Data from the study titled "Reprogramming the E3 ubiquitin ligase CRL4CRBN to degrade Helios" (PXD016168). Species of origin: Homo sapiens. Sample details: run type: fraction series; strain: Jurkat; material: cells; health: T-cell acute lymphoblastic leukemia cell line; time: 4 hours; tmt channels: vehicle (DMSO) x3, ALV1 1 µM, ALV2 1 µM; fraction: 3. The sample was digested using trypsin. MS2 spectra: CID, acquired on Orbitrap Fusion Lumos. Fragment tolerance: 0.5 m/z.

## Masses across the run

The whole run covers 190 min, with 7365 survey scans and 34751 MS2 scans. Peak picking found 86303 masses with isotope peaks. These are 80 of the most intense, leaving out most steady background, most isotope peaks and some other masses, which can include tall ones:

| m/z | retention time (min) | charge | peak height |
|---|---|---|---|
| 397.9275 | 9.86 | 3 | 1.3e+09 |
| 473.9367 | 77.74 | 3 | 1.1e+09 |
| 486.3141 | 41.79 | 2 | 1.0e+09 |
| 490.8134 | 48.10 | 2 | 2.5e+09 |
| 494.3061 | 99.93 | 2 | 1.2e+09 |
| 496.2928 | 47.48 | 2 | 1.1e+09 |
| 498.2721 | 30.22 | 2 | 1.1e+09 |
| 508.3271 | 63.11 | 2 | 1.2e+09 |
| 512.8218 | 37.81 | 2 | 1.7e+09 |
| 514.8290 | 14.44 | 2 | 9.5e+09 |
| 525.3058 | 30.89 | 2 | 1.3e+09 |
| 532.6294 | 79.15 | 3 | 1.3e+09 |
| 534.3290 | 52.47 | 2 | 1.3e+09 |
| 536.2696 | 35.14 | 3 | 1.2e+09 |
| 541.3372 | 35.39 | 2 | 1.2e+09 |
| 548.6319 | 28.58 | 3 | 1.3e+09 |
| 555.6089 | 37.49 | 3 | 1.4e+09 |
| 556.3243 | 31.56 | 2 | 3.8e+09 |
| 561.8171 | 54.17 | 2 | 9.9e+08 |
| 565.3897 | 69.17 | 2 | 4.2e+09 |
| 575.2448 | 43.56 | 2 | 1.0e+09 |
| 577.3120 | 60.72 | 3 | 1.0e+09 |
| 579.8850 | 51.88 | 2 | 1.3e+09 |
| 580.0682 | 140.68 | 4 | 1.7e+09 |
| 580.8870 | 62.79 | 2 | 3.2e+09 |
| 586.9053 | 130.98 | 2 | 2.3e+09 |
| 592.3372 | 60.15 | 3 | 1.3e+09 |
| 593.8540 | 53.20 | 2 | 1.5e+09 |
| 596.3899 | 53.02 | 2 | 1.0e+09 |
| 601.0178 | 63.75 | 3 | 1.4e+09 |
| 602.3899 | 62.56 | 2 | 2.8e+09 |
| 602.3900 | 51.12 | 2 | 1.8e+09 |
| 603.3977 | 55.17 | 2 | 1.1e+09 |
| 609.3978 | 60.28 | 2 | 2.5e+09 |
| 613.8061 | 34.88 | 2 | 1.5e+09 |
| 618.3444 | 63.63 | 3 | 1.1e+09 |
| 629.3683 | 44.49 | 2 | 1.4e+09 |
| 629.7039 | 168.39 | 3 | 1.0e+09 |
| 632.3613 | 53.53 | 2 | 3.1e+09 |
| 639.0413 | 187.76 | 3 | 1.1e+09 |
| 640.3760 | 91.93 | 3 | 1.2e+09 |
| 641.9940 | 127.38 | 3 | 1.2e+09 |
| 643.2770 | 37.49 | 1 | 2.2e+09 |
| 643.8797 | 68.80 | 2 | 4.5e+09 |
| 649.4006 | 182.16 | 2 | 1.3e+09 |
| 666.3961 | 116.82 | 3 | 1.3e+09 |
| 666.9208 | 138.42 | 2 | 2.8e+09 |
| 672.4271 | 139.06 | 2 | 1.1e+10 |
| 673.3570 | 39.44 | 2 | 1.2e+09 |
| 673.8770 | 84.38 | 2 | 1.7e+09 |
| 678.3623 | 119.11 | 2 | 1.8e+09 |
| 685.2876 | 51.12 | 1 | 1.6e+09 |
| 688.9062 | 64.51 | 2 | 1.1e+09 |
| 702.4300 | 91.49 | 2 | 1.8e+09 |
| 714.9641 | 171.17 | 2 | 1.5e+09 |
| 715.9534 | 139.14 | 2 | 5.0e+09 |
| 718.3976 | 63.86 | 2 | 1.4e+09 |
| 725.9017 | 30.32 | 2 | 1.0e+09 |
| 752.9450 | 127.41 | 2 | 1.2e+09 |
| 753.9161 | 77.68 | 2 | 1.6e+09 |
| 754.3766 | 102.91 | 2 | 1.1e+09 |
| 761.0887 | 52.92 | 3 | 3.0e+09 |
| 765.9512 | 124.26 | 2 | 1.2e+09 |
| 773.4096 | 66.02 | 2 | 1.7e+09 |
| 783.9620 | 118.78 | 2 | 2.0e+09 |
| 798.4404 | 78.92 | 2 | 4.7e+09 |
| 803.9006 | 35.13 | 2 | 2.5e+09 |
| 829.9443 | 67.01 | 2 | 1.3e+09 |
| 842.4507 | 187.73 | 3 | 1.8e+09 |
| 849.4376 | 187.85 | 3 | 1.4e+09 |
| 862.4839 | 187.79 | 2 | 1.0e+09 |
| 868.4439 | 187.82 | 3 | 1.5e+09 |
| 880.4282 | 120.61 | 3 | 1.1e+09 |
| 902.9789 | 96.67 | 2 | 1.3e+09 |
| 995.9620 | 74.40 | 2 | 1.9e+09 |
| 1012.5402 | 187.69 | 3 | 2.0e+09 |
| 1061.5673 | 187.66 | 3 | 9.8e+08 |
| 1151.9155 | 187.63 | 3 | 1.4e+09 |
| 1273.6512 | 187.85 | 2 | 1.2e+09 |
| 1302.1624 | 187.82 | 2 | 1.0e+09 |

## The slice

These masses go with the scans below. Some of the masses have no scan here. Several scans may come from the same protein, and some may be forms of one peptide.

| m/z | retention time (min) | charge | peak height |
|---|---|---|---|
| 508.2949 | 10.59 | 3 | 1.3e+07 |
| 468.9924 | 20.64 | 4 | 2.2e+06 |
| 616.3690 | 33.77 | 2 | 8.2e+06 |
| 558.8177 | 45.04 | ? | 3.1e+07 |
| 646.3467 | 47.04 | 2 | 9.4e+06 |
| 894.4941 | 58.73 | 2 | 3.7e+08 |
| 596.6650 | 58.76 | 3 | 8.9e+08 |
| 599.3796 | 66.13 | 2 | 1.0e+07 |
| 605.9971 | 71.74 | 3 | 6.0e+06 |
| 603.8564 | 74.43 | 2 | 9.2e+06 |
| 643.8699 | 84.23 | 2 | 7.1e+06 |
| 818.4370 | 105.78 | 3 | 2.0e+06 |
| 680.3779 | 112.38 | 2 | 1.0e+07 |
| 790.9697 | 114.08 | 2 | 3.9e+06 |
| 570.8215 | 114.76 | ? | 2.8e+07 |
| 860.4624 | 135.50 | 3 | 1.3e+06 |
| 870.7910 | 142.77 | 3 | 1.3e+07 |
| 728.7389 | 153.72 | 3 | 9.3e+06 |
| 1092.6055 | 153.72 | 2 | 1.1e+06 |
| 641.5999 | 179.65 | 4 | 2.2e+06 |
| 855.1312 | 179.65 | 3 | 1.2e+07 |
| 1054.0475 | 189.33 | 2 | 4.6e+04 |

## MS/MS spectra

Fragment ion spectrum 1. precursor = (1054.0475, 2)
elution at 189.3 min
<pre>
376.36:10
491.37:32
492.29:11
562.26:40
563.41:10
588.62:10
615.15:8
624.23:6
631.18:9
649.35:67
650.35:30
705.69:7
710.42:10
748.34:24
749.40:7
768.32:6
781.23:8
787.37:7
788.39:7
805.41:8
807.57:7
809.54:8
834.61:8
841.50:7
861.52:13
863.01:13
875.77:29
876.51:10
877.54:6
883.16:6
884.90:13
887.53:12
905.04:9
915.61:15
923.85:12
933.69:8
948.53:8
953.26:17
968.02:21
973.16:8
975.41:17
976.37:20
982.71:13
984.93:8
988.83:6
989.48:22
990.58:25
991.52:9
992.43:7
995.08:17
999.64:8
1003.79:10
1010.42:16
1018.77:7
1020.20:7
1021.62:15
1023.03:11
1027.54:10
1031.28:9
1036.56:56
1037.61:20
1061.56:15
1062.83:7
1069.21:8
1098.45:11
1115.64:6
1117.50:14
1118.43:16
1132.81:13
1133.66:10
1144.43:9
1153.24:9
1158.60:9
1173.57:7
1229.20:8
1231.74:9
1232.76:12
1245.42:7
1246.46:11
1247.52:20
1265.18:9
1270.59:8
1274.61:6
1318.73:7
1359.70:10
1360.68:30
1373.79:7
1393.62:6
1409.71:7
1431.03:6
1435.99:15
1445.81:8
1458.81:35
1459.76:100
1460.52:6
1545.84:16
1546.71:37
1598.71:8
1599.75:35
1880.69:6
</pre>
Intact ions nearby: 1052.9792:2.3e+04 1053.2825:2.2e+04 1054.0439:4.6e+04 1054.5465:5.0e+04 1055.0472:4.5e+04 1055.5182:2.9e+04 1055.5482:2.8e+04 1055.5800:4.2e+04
Likeliest peptide: [+42.0106]-AMESTATAAVAAELVSADK[+229.1629] [0.99]
Fragment assignments: 376.36 -> y1; 491.37 -> y2; 492.29 -> y2 13C; 562.26 -> y3 or b5; 615.15 -> b6-H2O; 649.35 -> y4; 650.35 -> y4 13C; 748.34 -> y5; 749.40 -> y5 13C; 787.37 -> b8-H2O; 805.41 -> b8; 861.52 -> y6; 876.51 -> b9; 877.54 -> b9 13C; 975.41 -> b10; 990.58 -> y7; 991.52 -> y7 13C; 1061.56 -> y8; 1115.64 -> y9-NH3; 1117.50 -> b12; 1132.81 -> y9; 1133.66 -> y9 13C; 1231.74 -> y10; 1246.46 -> b13; 1359.70 -> b14; 1373.79 -> y12; 1458.81 -> b15; 1545.84 -> y14 or b16; 1598.71 -> b17-H2O

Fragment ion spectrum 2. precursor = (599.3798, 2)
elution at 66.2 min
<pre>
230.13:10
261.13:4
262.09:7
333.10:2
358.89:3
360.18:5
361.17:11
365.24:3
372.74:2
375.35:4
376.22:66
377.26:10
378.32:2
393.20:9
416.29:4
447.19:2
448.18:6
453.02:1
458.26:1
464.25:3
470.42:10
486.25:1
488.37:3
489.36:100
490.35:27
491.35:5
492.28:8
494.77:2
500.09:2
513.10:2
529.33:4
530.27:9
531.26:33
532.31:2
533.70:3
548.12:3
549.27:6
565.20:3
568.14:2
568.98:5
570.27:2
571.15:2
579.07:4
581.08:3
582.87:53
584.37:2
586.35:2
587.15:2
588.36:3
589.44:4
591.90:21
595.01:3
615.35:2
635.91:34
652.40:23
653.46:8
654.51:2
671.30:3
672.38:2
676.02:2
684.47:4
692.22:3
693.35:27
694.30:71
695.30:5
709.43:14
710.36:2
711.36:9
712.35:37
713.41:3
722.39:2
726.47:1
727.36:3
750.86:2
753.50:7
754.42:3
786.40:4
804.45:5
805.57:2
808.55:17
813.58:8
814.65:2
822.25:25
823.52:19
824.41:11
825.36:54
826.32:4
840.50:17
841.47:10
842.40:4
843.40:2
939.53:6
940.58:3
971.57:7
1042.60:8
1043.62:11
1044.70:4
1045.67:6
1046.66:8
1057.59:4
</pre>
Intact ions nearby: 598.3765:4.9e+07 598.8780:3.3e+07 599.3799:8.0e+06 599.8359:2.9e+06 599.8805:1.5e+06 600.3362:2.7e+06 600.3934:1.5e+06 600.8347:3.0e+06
Likeliest peptide: no reliable match

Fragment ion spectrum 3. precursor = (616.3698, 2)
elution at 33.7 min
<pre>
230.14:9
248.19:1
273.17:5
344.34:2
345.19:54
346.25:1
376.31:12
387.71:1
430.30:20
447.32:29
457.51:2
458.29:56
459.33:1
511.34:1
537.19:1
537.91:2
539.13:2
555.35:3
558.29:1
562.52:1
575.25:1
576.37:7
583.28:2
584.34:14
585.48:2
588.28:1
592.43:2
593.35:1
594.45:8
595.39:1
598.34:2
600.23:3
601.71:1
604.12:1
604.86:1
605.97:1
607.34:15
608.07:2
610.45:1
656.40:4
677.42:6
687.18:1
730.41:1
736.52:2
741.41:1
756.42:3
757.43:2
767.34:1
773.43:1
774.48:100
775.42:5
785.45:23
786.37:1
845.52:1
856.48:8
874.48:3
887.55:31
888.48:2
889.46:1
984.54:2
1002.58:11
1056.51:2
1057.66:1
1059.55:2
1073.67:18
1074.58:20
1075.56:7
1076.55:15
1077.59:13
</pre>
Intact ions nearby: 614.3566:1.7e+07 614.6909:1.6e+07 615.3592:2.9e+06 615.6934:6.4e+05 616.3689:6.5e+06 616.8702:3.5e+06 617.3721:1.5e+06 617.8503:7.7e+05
Likeliest peptide: [+229.1629]-DLPTEAK[+229.1629] [0.99]
Fragment assignments: 345.19 -> b1; 376.31 -> y1; 430.30 -> a2 or y2-NH3; 447.32 -> y2; 458.29 -> b2; 459.33 -> b2 13C; 555.35 -> b3; 576.37 -> y3; 607.34 -> precursor-H2O^2; 656.40 -> b4; 677.42 -> y4; 756.42 -> y5-H2O; 774.48 -> y5; 775.42 -> y5 13C; 785.45 -> b5; 786.37 -> b5 13C; 856.48 -> b6; 887.55 -> y6; 888.48 -> y6 13C

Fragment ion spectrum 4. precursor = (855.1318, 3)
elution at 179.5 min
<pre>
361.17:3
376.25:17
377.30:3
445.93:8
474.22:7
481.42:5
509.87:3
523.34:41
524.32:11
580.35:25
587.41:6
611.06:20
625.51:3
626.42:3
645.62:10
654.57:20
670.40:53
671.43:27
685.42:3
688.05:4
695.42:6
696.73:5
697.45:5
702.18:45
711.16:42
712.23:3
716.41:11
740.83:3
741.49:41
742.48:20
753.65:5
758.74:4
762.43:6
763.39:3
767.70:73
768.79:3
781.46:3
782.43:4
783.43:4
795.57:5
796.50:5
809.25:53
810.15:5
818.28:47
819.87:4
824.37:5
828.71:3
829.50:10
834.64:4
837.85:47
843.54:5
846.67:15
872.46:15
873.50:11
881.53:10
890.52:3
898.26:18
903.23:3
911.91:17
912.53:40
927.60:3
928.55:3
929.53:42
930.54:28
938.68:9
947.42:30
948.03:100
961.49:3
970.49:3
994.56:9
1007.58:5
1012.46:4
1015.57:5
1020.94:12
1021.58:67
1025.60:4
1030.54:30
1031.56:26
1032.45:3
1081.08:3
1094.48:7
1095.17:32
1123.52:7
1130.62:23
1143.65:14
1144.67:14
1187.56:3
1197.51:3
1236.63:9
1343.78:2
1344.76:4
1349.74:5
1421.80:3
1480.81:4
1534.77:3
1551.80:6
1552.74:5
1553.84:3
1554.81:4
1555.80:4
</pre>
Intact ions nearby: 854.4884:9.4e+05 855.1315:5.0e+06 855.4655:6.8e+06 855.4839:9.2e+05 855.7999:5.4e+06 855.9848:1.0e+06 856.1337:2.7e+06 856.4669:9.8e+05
Likeliest peptide: [+229.1629]-IGPQHQAGSDSLLTGMAFFK[+229.1629] [0.99]
Fragment assignments: 376.25 -> y1; 377.30 -> y1 13C; 523.34 -> y2; 524.32 -> y2 13C; 611.06 -> b10^2; 625.51 -> b4; 654.57 -> b11^2; 670.40 -> y3; 671.43 -> y3 13C; 711.16 -> b12^2; 741.49 -> y4; 742.48 -> y4 13C; 762.43 -> b5; 763.39 -> b5 13C; 767.70 -> b13^2; 818.28 -> b14^2; 846.67 -> b15^2; 872.46 -> y5; 890.52 -> b6; 911.91 -> b16^2; 929.53 -> y6; 930.54 -> y6 13C; 938.68 -> b17-H2O^2; 947.42 -> b17^2; 961.49 -> b7; 1020.94 -> b18^2; 1030.54 -> y7; 1143.65 -> y8; 1343.78 -> y10

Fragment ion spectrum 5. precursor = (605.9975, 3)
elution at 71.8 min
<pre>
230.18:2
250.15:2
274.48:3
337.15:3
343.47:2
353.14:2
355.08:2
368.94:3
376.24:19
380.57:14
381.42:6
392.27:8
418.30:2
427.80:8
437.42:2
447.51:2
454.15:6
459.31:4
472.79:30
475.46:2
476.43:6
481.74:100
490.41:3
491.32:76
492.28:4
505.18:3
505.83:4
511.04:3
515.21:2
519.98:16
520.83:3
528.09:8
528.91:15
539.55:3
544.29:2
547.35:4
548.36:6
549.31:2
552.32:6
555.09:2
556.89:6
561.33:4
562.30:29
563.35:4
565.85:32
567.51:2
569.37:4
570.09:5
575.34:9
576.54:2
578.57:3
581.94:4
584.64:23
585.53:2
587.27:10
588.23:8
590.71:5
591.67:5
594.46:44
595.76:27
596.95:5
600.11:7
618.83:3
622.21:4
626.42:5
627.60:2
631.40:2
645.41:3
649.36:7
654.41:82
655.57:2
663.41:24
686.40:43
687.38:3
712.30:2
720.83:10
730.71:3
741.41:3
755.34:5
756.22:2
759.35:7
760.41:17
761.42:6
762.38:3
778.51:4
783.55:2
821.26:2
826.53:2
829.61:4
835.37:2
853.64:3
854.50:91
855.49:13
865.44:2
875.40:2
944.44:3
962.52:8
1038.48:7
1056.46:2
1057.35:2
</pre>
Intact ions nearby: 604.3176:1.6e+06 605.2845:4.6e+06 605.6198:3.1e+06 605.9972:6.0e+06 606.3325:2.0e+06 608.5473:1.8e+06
Likeliest peptide: [+229.1629]-IEDVPAPST[+27.9949]SADK[+229.1629] [0.85]
Fragment assignments: 376.24 -> y1; 427.80 -> b6^2; 472.79 -> y7-H2O^2; 481.74 -> y7^2; 491.32 -> y2; 492.28 -> y2 13C; 519.98 -> b8^2; 562.30 -> y3; 563.35 -> y3 13C; 565.85 -> y9^2; 569.37 -> b3-H2O; 575.34 -> b9-H2O^2; 584.64 -> b9^2; 587.27 -> b3; 631.40 -> y4-H2O; 649.36 -> y4; 654.41 -> b11-H2O^2; 663.41 -> b11^2; 686.40 -> b4; 687.38 -> b4 13C; 720.83 -> b12^2; 760.41 -> y5-H2O; 778.51 -> y5; 783.55 -> b5; 854.50 -> b6; 855.49 -> b6 13C; 865.44 -> y6; 962.52 -> y7

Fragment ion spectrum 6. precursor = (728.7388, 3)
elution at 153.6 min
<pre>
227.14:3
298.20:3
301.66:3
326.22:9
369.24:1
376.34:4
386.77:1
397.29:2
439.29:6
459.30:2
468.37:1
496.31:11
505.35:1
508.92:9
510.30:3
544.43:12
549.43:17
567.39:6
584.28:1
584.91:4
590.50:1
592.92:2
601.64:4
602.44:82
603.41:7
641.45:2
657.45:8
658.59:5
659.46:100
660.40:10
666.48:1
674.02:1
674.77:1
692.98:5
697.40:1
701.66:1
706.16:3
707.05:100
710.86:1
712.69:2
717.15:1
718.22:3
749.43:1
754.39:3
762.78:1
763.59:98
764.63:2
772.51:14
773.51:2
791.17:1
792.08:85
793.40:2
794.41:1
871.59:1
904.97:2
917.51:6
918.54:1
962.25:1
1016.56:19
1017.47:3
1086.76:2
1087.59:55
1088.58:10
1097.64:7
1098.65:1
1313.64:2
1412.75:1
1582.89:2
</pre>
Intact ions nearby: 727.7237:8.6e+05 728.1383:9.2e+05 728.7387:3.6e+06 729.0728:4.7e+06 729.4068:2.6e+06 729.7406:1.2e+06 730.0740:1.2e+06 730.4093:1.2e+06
Likeliest peptide: [+229.1629]-YTPYYVAPEVLGPEK[+229.1629] [0.99]
Fragment assignments: 301.66 -> y3^2; 376.34 -> y1; 459.30 -> b5^2; 508.92 -> b6^2; 544.43 -> b7^2; 549.43 -> y8^2; 584.91 -> y9^2; 602.44 -> y3; 603.41 -> y3 13C; 657.45 -> b9^2; 659.46 -> y4; 660.40 -> y4 13C; 707.05 -> b10^2; 754.39 -> b4; 763.59 -> b11^2; 772.51 -> y5; 773.51 -> y5 13C; 792.08 -> b12^2; 904.97 -> b14^2; 917.51 -> b5; 918.54 -> b5 13C; 1016.56 -> b6; 1017.47 -> b6 13C; 1087.59 -> b7; 1088.58 -> b7 13C; 1097.64 -> y8; 1098.65 -> y8 13C; 1313.64 -> b9; 1412.75 -> b10; 1582.89 -> b12

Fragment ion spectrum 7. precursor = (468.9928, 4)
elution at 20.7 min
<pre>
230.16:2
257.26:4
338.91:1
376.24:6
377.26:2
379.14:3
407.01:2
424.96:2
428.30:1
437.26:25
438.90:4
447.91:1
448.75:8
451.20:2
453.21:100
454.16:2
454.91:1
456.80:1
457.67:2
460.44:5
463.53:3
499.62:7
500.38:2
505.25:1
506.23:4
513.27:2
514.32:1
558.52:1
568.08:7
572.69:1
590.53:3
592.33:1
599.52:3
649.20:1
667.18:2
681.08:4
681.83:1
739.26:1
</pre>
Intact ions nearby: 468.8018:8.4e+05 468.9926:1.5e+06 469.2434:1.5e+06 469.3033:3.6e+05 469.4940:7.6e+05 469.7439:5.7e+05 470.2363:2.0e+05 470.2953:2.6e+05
Likeliest peptide: [+229.1629]-FQSM[+15.9949]HASYYHK[+229.1629] [0.99]
Fragment assignments: 257.26 -> y2^2; 376.24 -> y1; 438.90 -> b5^2; 568.08 -> y7^2; 599.52 -> b8^2; 681.08 -> b9^2

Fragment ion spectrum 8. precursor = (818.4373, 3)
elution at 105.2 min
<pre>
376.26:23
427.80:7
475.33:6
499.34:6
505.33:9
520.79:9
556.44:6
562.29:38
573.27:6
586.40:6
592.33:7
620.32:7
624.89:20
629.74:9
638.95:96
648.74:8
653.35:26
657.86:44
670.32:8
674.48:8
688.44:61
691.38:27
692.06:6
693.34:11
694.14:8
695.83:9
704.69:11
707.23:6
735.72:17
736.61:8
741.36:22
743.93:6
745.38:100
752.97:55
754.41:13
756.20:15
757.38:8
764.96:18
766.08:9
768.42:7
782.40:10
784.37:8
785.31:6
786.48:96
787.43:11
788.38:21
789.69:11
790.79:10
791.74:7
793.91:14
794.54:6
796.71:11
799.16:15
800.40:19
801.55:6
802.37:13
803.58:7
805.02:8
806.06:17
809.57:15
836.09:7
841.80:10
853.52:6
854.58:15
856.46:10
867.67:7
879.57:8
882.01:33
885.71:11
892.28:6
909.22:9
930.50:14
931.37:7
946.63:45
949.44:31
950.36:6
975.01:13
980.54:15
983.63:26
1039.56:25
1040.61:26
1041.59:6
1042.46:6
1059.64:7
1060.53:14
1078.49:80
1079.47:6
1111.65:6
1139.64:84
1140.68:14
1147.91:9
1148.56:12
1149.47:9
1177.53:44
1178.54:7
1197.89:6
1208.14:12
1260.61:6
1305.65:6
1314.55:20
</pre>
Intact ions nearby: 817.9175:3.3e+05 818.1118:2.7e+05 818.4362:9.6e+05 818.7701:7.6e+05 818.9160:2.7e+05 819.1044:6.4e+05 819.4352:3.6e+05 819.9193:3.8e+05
Likeliest peptide: [+229.1629]-GVLGNALEGVHVEEEEGEK[+229.1629] [0.99]
Fragment assignments: 376.26 -> y1; 475.33 -> y6^2; 499.34 -> b3; 505.33 -> y2; 520.79 -> b9^2; 556.44 -> b4; 562.29 -> y3; 638.95 -> b11^2; 653.35 -> b5-NH3; 657.86 -> y9^2; 670.32 -> b5; 688.44 -> b12^2; 691.38 -> y4; 735.72 -> y11^2; 741.36 -> b6; 743.93 -> b13-H2O^2; 752.97 -> b13^2; 800.40 -> y12^2; 802.37 -> y5-H2O; 854.58 -> b7; 882.01 -> b15^2; 946.63 -> b16^2; 949.44 -> y6; 950.36 -> y6 13C; 975.01 -> b17^2; 983.63 -> b8; 1039.56 -> b18^2; 1040.61 -> b9; 1041.59 -> b9 13C; 1078.49 -> y7; 1079.47 -> y7 13C; 1139.64 -> b10; 1140.68 -> b10 13C; 1177.53 -> y8; 1178.54 -> y8 13C; 1314.55 -> y9

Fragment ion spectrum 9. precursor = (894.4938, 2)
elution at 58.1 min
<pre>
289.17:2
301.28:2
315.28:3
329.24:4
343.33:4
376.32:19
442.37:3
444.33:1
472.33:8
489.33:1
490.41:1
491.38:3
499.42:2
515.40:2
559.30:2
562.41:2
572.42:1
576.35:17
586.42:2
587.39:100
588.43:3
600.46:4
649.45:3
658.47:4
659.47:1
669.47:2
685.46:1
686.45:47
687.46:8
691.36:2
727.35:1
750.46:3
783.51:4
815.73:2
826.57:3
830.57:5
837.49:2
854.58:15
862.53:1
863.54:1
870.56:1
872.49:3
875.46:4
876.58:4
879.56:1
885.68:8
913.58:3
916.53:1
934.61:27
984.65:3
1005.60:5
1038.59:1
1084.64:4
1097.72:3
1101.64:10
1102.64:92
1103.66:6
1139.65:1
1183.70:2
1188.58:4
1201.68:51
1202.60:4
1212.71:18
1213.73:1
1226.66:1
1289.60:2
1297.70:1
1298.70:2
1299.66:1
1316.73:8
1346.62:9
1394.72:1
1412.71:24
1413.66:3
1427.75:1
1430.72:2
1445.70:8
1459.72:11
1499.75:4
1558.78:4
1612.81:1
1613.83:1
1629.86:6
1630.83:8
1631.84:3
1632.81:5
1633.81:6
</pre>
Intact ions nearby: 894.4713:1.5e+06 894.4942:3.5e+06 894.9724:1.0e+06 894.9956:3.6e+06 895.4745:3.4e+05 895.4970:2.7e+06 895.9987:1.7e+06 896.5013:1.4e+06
Relative to scan 5, the neutral mass is about 28.00 Da lighter. Shared peaks include scan 5's b3, b4, b5, b6, y1, y2, y3 and y4. Moved by the same mass: scan 5's y5 to 750.46, y7 to 934.61.
Likeliest peptide: [+229.1629]-IEDVPAPSTSADK[+229.1629] [0.99]
Fragment assignments: 315.28 -> a1; 343.33 -> b1; 376.32 -> y1; 472.33 -> b2; 491.38 -> y2; 562.41 -> y3; 587.39 -> b3; 588.43 -> b3 13C; 649.45 -> y4; 658.47 -> a4; 686.45 -> b4; 687.46 -> b4 13C; 750.46 -> y5; 783.51 -> b5; 826.57 -> a6; 854.58 -> b6; 885.68 -> precursor-H2O^2; 934.61 -> y7; 1005.60 -> y8; 1038.59 -> b8; 1084.64 -> y9-H2O; 1102.64 -> y9; 1103.66 -> y9 13C; 1139.65 -> b9; 1183.70 -> y10-H2O; 1201.68 -> y10; 1202.60 -> y10 13C; 1226.66 -> b10; 1297.70 -> b11; 1316.73 -> y11; 1412.71 -> b12; 1413.66 -> b12 13C; 1445.70 -> y12

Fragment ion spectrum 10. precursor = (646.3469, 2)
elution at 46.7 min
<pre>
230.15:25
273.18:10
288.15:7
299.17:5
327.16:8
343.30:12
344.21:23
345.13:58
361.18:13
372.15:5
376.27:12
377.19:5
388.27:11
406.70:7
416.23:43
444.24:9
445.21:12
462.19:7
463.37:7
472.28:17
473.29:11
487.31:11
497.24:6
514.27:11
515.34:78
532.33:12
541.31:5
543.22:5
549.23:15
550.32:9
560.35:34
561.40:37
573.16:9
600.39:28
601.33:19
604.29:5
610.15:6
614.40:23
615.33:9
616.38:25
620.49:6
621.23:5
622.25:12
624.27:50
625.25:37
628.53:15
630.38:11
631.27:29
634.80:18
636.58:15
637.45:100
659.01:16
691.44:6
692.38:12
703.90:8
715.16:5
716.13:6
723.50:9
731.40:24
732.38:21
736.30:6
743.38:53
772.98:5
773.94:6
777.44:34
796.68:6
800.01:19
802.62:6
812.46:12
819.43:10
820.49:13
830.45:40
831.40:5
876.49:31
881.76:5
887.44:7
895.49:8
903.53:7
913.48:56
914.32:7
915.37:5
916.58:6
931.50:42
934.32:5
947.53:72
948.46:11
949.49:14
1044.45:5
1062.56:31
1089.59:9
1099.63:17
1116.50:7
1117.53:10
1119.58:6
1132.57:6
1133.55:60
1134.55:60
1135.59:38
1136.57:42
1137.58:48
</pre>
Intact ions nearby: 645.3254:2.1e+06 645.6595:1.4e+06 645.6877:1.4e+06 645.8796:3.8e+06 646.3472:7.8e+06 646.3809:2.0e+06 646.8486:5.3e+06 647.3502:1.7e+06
Likeliest peptide: [+229.1629]-DAVEVSTWR [0.99]
Fragment assignments: 344.21 -> y2-NH3; 345.13 -> b1; 361.18 -> y2; 388.27 -> a2; 416.23 -> b2; 444.24 -> y3-H2O; 445.21 -> y3-NH3; 462.19 -> y3; 487.31 -> a3; 497.24 -> b3-H2O; 515.34 -> b3; 549.23 -> y4; 616.38 -> a4; 630.38 -> y5-H2O; 637.45 -> precursor-H2O^2; 743.38 -> b5; 777.44 -> y6; 812.46 -> b6-H2O; 830.45 -> b6; 831.40 -> b6 13C; 876.49 -> y7; 903.53 -> a7; 913.48 -> b7-H2O; 914.32 -> b7-H2O 13C; 931.50 -> b7; 947.53 -> y8; 948.46 -> y8 13C; 1089.59 -> a8; 1099.63 -> b8-H2O; 1117.53 -> b8

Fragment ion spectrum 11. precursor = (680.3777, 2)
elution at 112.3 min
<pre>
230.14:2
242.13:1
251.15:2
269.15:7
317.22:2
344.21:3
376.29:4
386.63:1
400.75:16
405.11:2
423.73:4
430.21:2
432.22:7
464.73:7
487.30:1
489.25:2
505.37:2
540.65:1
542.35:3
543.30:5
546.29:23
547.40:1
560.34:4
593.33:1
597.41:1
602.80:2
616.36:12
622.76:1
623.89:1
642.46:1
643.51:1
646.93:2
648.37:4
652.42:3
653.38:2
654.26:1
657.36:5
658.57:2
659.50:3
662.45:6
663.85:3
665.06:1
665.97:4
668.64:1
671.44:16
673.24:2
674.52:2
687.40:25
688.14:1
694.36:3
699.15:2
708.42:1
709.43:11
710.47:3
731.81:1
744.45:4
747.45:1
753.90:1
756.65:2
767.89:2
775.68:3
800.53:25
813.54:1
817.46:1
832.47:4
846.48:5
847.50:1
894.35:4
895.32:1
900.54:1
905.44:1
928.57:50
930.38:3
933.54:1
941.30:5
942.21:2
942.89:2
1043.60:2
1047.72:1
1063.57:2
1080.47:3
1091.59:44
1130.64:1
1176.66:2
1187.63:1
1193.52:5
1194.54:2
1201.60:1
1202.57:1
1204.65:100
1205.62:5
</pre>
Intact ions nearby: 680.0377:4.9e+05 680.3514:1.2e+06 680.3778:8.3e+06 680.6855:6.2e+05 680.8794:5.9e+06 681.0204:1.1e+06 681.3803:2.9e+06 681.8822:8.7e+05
Likeliest peptide: [+229.1629]-SIGEAIQYLH [0.99]
Fragment assignments: 269.15 -> y2; 432.22 -> y3; 542.35 -> y4-H2O; 543.30 -> y4-NH3; 560.34 -> y4; 616.36 -> b4; 671.44 -> precursor-H2O^2; 687.40 -> b5; 744.45 -> y6; 800.53 -> b6; 928.57 -> b7; 930.38 -> y8; 1043.60 -> y9; 1091.59 -> b8; 1204.65 -> b9; 1205.62 -> b9 13C

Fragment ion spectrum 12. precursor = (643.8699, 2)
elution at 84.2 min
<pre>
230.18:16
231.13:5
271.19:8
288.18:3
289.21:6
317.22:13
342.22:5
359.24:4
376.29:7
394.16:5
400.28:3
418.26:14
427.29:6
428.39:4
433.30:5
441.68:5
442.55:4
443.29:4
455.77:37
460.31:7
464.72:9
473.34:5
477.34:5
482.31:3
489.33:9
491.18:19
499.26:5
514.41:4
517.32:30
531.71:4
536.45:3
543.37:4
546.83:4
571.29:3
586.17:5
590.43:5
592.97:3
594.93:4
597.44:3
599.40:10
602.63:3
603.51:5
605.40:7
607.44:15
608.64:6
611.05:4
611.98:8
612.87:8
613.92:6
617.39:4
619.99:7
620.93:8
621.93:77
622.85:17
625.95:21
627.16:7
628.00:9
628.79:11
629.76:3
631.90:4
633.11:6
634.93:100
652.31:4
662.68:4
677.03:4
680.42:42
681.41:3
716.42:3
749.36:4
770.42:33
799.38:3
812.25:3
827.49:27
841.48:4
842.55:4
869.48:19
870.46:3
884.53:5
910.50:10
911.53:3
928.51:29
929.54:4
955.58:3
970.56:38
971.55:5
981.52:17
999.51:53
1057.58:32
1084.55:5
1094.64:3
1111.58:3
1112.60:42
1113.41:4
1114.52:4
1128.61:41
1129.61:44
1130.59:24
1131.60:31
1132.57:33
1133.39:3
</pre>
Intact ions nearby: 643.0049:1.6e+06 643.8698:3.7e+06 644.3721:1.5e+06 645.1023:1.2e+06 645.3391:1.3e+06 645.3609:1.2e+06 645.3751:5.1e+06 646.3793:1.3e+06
Likeliest peptide: [+229.1629]-STVYFTALR [0.99]
Fragment assignments: 271.19 -> y2-NH3; 288.18 -> y2; 289.21 -> a1; 317.22 -> b1; 342.22 -> y3-NH3; 359.24 -> y3; 400.28 -> b2-H2O; 418.26 -> b2; 443.29 -> y4-NH3; 460.31 -> y4; 489.33 -> a3; 499.26 -> b3-H2O; 517.32 -> b3; 607.44 -> y5; 608.64 -> y5 13C; 634.93 -> precursor-H2O^2; 680.42 -> b4; 681.41 -> b4 13C; 770.42 -> y6; 827.49 -> b5; 869.48 -> y7; 870.46 -> y7 13C; 910.50 -> b6-H2O; 911.53 -> b6-H2O 13C; 928.51 -> b6; 929.54 -> b6 13C; 970.56 -> y8; 981.52 -> b7-H2O; 999.51 -> b7; 1094.64 -> b8-H2O; 1112.60 -> b8; 1113.41 -> b8 13C

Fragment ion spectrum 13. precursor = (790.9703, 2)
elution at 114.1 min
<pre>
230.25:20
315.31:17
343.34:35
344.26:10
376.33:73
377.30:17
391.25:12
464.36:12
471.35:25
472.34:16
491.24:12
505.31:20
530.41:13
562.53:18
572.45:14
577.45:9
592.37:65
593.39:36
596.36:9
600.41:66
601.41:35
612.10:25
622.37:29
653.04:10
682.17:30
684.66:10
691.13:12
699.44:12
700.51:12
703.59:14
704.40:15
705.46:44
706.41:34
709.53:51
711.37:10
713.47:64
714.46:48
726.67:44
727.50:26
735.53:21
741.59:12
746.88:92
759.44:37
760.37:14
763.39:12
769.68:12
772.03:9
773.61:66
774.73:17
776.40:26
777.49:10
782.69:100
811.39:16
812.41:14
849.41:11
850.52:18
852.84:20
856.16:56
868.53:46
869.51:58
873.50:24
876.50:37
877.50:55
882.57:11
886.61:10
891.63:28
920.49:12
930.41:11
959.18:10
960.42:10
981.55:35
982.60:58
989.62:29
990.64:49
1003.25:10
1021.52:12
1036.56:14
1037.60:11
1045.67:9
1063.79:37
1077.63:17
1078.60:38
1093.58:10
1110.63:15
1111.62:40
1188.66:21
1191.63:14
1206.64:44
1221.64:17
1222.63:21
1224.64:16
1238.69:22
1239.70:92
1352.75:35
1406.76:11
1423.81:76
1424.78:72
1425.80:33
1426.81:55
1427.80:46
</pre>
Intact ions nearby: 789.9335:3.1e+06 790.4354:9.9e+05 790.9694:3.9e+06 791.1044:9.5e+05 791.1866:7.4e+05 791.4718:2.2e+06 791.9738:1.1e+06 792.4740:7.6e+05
Likeliest peptide: [+229.1629]-IQELYLSEK[+229.1629] [0.99]
Fragment assignments: 315.31 -> a1; 343.34 -> b1; 376.33 -> y1; 377.30 -> y1 13C; 471.35 -> b2; 505.31 -> y2; 572.45 -> a3; 592.37 -> y3; 600.41 -> b3; 705.46 -> y4; 713.47 -> b4; 850.52 -> y5-H2O; 868.53 -> y5; 876.50 -> b5; 981.55 -> y6; 989.62 -> b6; 1093.58 -> y7-NH3; 1110.63 -> y7; 1188.66 -> b8-NH3; 1221.64 -> y8-NH3; 1238.69 -> y8

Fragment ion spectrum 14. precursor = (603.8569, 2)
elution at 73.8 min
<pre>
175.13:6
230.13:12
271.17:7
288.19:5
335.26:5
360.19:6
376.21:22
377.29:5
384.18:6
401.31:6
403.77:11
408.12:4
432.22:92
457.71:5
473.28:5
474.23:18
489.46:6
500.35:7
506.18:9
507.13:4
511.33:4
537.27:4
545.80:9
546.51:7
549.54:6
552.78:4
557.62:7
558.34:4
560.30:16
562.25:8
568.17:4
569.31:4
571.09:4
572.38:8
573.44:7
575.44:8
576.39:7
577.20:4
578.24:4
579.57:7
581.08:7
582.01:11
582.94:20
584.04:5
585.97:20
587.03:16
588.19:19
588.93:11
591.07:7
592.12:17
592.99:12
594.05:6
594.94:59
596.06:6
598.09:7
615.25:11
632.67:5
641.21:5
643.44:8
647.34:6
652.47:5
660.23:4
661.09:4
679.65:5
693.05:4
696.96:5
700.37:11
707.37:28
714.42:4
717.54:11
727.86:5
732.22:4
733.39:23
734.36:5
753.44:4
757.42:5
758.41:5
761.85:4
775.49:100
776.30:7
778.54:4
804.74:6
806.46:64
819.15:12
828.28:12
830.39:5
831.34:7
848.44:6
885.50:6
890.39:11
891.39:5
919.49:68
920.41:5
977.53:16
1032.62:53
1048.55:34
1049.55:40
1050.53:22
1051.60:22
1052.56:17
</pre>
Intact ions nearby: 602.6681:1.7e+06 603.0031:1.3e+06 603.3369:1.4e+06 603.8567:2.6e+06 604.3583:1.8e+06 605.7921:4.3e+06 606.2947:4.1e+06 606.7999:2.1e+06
Likeliest peptide: [+229.1629]-SDQFVIIR [0.99]
Fragment assignments: 175.13 -> y1; 271.17 -> y2-NH3; 288.19 -> y2; 401.31 -> y3; 432.22 -> b2; 500.35 -> y4; 560.30 -> b3; 594.94 -> precursor-H2O^2; 647.34 -> y5; 707.37 -> b4; 775.49 -> y6; 776.30 -> y6 13C; 806.46 -> b5; 890.39 -> y7; 891.39 -> y7 13C; 919.49 -> b6; 920.41 -> b6 13C; 1032.62 -> b7

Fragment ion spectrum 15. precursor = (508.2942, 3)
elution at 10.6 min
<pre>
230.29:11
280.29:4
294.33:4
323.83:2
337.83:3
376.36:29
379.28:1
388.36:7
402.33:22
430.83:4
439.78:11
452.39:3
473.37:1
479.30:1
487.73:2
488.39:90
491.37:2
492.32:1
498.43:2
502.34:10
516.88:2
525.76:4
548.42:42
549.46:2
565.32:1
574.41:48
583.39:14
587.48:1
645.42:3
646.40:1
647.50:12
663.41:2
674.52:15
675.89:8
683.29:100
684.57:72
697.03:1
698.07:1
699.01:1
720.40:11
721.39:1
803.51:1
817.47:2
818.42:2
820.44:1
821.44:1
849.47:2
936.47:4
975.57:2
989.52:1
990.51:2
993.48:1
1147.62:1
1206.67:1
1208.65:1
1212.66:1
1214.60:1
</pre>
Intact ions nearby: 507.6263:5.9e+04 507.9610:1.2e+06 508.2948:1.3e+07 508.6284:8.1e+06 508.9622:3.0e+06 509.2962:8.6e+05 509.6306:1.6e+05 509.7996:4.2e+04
Likeliest peptide: [+229.1629]-K[+229.1629]SEGDGDK[+229.1629] [0.99]
Fragment assignments: 294.33 -> b1^2; 337.83 -> b2^2; 376.36 -> y1; 402.33 -> b3^2; 430.83 -> b4^2; 488.39 -> b5^2; 502.34 -> precursor-H2O^3; 516.88 -> b6^2; 548.42 -> y3; 549.46 -> y3 13C; 574.41 -> b7^2; 645.42 -> y4-H2O; 646.40 -> y4-H2O 13C; 663.41 -> y4; 674.52 -> b2; 720.40 -> y5; 721.39 -> y5 13C; 849.47 -> y6; 936.47 -> y7; 975.57 -> b5; 1147.62 -> b7

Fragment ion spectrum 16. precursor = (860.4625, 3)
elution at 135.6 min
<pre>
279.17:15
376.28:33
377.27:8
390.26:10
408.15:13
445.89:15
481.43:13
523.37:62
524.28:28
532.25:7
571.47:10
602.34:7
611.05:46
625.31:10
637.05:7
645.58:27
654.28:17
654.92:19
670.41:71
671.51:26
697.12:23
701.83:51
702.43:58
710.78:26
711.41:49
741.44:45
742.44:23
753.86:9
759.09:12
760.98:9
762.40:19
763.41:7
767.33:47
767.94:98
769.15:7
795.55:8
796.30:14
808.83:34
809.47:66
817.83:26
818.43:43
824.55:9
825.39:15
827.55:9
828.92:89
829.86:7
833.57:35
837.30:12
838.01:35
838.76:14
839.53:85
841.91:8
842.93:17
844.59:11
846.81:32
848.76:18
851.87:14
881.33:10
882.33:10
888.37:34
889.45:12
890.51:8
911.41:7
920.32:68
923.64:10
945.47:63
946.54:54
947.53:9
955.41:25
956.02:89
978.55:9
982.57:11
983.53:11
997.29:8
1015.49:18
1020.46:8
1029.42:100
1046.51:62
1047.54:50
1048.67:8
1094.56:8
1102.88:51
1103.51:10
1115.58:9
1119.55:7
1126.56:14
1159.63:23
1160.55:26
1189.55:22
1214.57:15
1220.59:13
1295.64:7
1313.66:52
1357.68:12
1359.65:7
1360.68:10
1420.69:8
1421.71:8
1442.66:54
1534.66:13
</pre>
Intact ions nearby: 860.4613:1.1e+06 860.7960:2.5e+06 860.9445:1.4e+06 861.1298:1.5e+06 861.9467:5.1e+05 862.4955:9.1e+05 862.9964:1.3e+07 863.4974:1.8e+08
Against scan 4, this peptide measures about 15.99 Da heavier. Shared peaks include that scan's b12^2, b13^2, b14^2, b15^2, y1, y2, y3 and y4. Shifted by that mass, divided by the ion's charge: scan 4's b16^2 to 920.32, b17^2 to 955.41, b18^2 to 1029.42, y5 to 888.37, y6 to 945.47.
Likeliest peptide: [+229.1629]-IGPQHQAGSDSLLTGM[+15.9949]AFFK[+229.1629] [0.99]
Fragment assignments: 376.28 -> y1; 377.27 -> y1 13C; 445.89 -> b6^2; 481.43 -> b7^2; 523.37 -> y2; 524.28 -> y2 13C; 611.05 -> b10^2; 625.31 -> b4; 637.05 -> y9^2; 654.28 -> b11^2; 670.41 -> y3; 671.51 -> y3 13C; 701.83 -> b12-H2O^2; 710.78 -> b12^2; 741.44 -> y4; 742.44 -> y4 13C; 762.40 -> b5; 763.41 -> b5 13C; 767.33 -> b13^2; 818.43 -> b14^2; 846.81 -> b15^2; 888.37 -> y5; 889.45 -> y5 13C; 890.51 -> b6; 920.32 -> b16^2; 945.47 -> y6; 955.41 -> b17^2; 1029.42 -> b18^2; 1046.51 -> y7; 1047.54 -> y7 13C; 1102.88 -> b19^2; 1119.55 -> y19^2; 1159.63 -> y8; 1220.59 -> b10; 1359.65 -> y10; 1420.69 -> b12; 1421.71 -> b12 13C

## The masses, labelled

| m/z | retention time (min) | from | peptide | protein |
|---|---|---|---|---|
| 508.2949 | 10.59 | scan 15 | [+229.1629]-K[+229.1629]SEGDGDK[+229.1629] | SRRT |
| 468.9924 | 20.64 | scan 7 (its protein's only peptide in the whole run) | [+229.1629]-FQSM[+15.9949]HASYYHK[+229.1629] | RABL2A (or a close relative) (rests on one peptide) |
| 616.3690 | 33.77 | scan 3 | [+229.1629]-DLPTEAK[+229.1629] | VPS33A |
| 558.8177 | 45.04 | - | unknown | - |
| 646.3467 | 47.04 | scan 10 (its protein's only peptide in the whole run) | [+229.1629]-DAVEVSTWR | INTS9 (rests on one peptide) |
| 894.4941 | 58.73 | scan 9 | [+229.1629]-IEDVPAPSTSADK[+229.1629] | NASP |
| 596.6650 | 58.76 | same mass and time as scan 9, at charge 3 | [+229.1629]-IEDVPAPSTSADK[+229.1629] | NASP |
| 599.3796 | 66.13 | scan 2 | unknown | - |
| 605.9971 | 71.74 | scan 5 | [+229.1629]-IEDVPAPST[+27.9949]SADK[+229.1629] | NASP |
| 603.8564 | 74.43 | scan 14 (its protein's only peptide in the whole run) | [+229.1629]-SDQFVIIR | KAT6A (rests on one peptide) |
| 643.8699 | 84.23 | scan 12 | [+229.1629]-STVYFTALR | CEP295 |
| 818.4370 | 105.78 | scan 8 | [+229.1629]-GVLGNALEGVHVEEEEGEK[+229.1629] | NASP |
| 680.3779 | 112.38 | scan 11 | [+229.1629]-SIGEAIQYLH | MAPKAPK2 |
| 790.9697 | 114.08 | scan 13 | [+229.1629]-IQELYLSEK[+229.1629] | CEP295 |
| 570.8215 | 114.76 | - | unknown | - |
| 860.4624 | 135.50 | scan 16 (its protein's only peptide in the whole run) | [+229.1629]-IGPQHQAGSDSLLTGM[+15.9949]AFFK[+229.1629] | CNOT7 (rests on one peptide) |
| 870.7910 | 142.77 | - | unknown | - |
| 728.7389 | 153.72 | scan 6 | [+229.1629]-YTPYYVAPEVLGPEK[+229.1629] | MAPKAPK2 (or a close relative) |
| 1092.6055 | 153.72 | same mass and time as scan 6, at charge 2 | [+229.1629]-YTPYYVAPEVLGPEK[+229.1629] | MAPKAPK2 (or a close relative) |
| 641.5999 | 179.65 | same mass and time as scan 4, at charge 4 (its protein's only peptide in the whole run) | [+229.1629]-IGPQHQAGSDSLLTGMAFFK[+229.1629] | CNOT7 (rests on one peptide) |
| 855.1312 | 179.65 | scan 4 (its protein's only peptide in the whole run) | [+229.1629]-IGPQHQAGSDSLLTGMAFFK[+229.1629] | CNOT7 (rests on one peptide) |
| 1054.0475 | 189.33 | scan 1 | [+42.0106]-AMESTATAAVAAELVSADK[+229.1629] | NASP |

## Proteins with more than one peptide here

- Scans 1, 5, 8 and 9: 3 peptides of Nuclear autoantigenic sperm protein (NASP, P49321). These scans cover residues 2-33 and 104-122 of its 788 residues.
- Scans 6 and 11: 2 peptides of MAP kinase-activated protein kinase 2 (MAPKAPK2, P49137). These scans cover residues 169-178 and 225-239 of its 400 residues. 1 of the peptides could also come from a close relative.
- Scans 12 and 13: 2 peptides of Centrosomal protein of 295 kDa (CEP295, Q9C0D2). These scans cover residues 1123-1131 and 2123-2131 of its 2601 residues.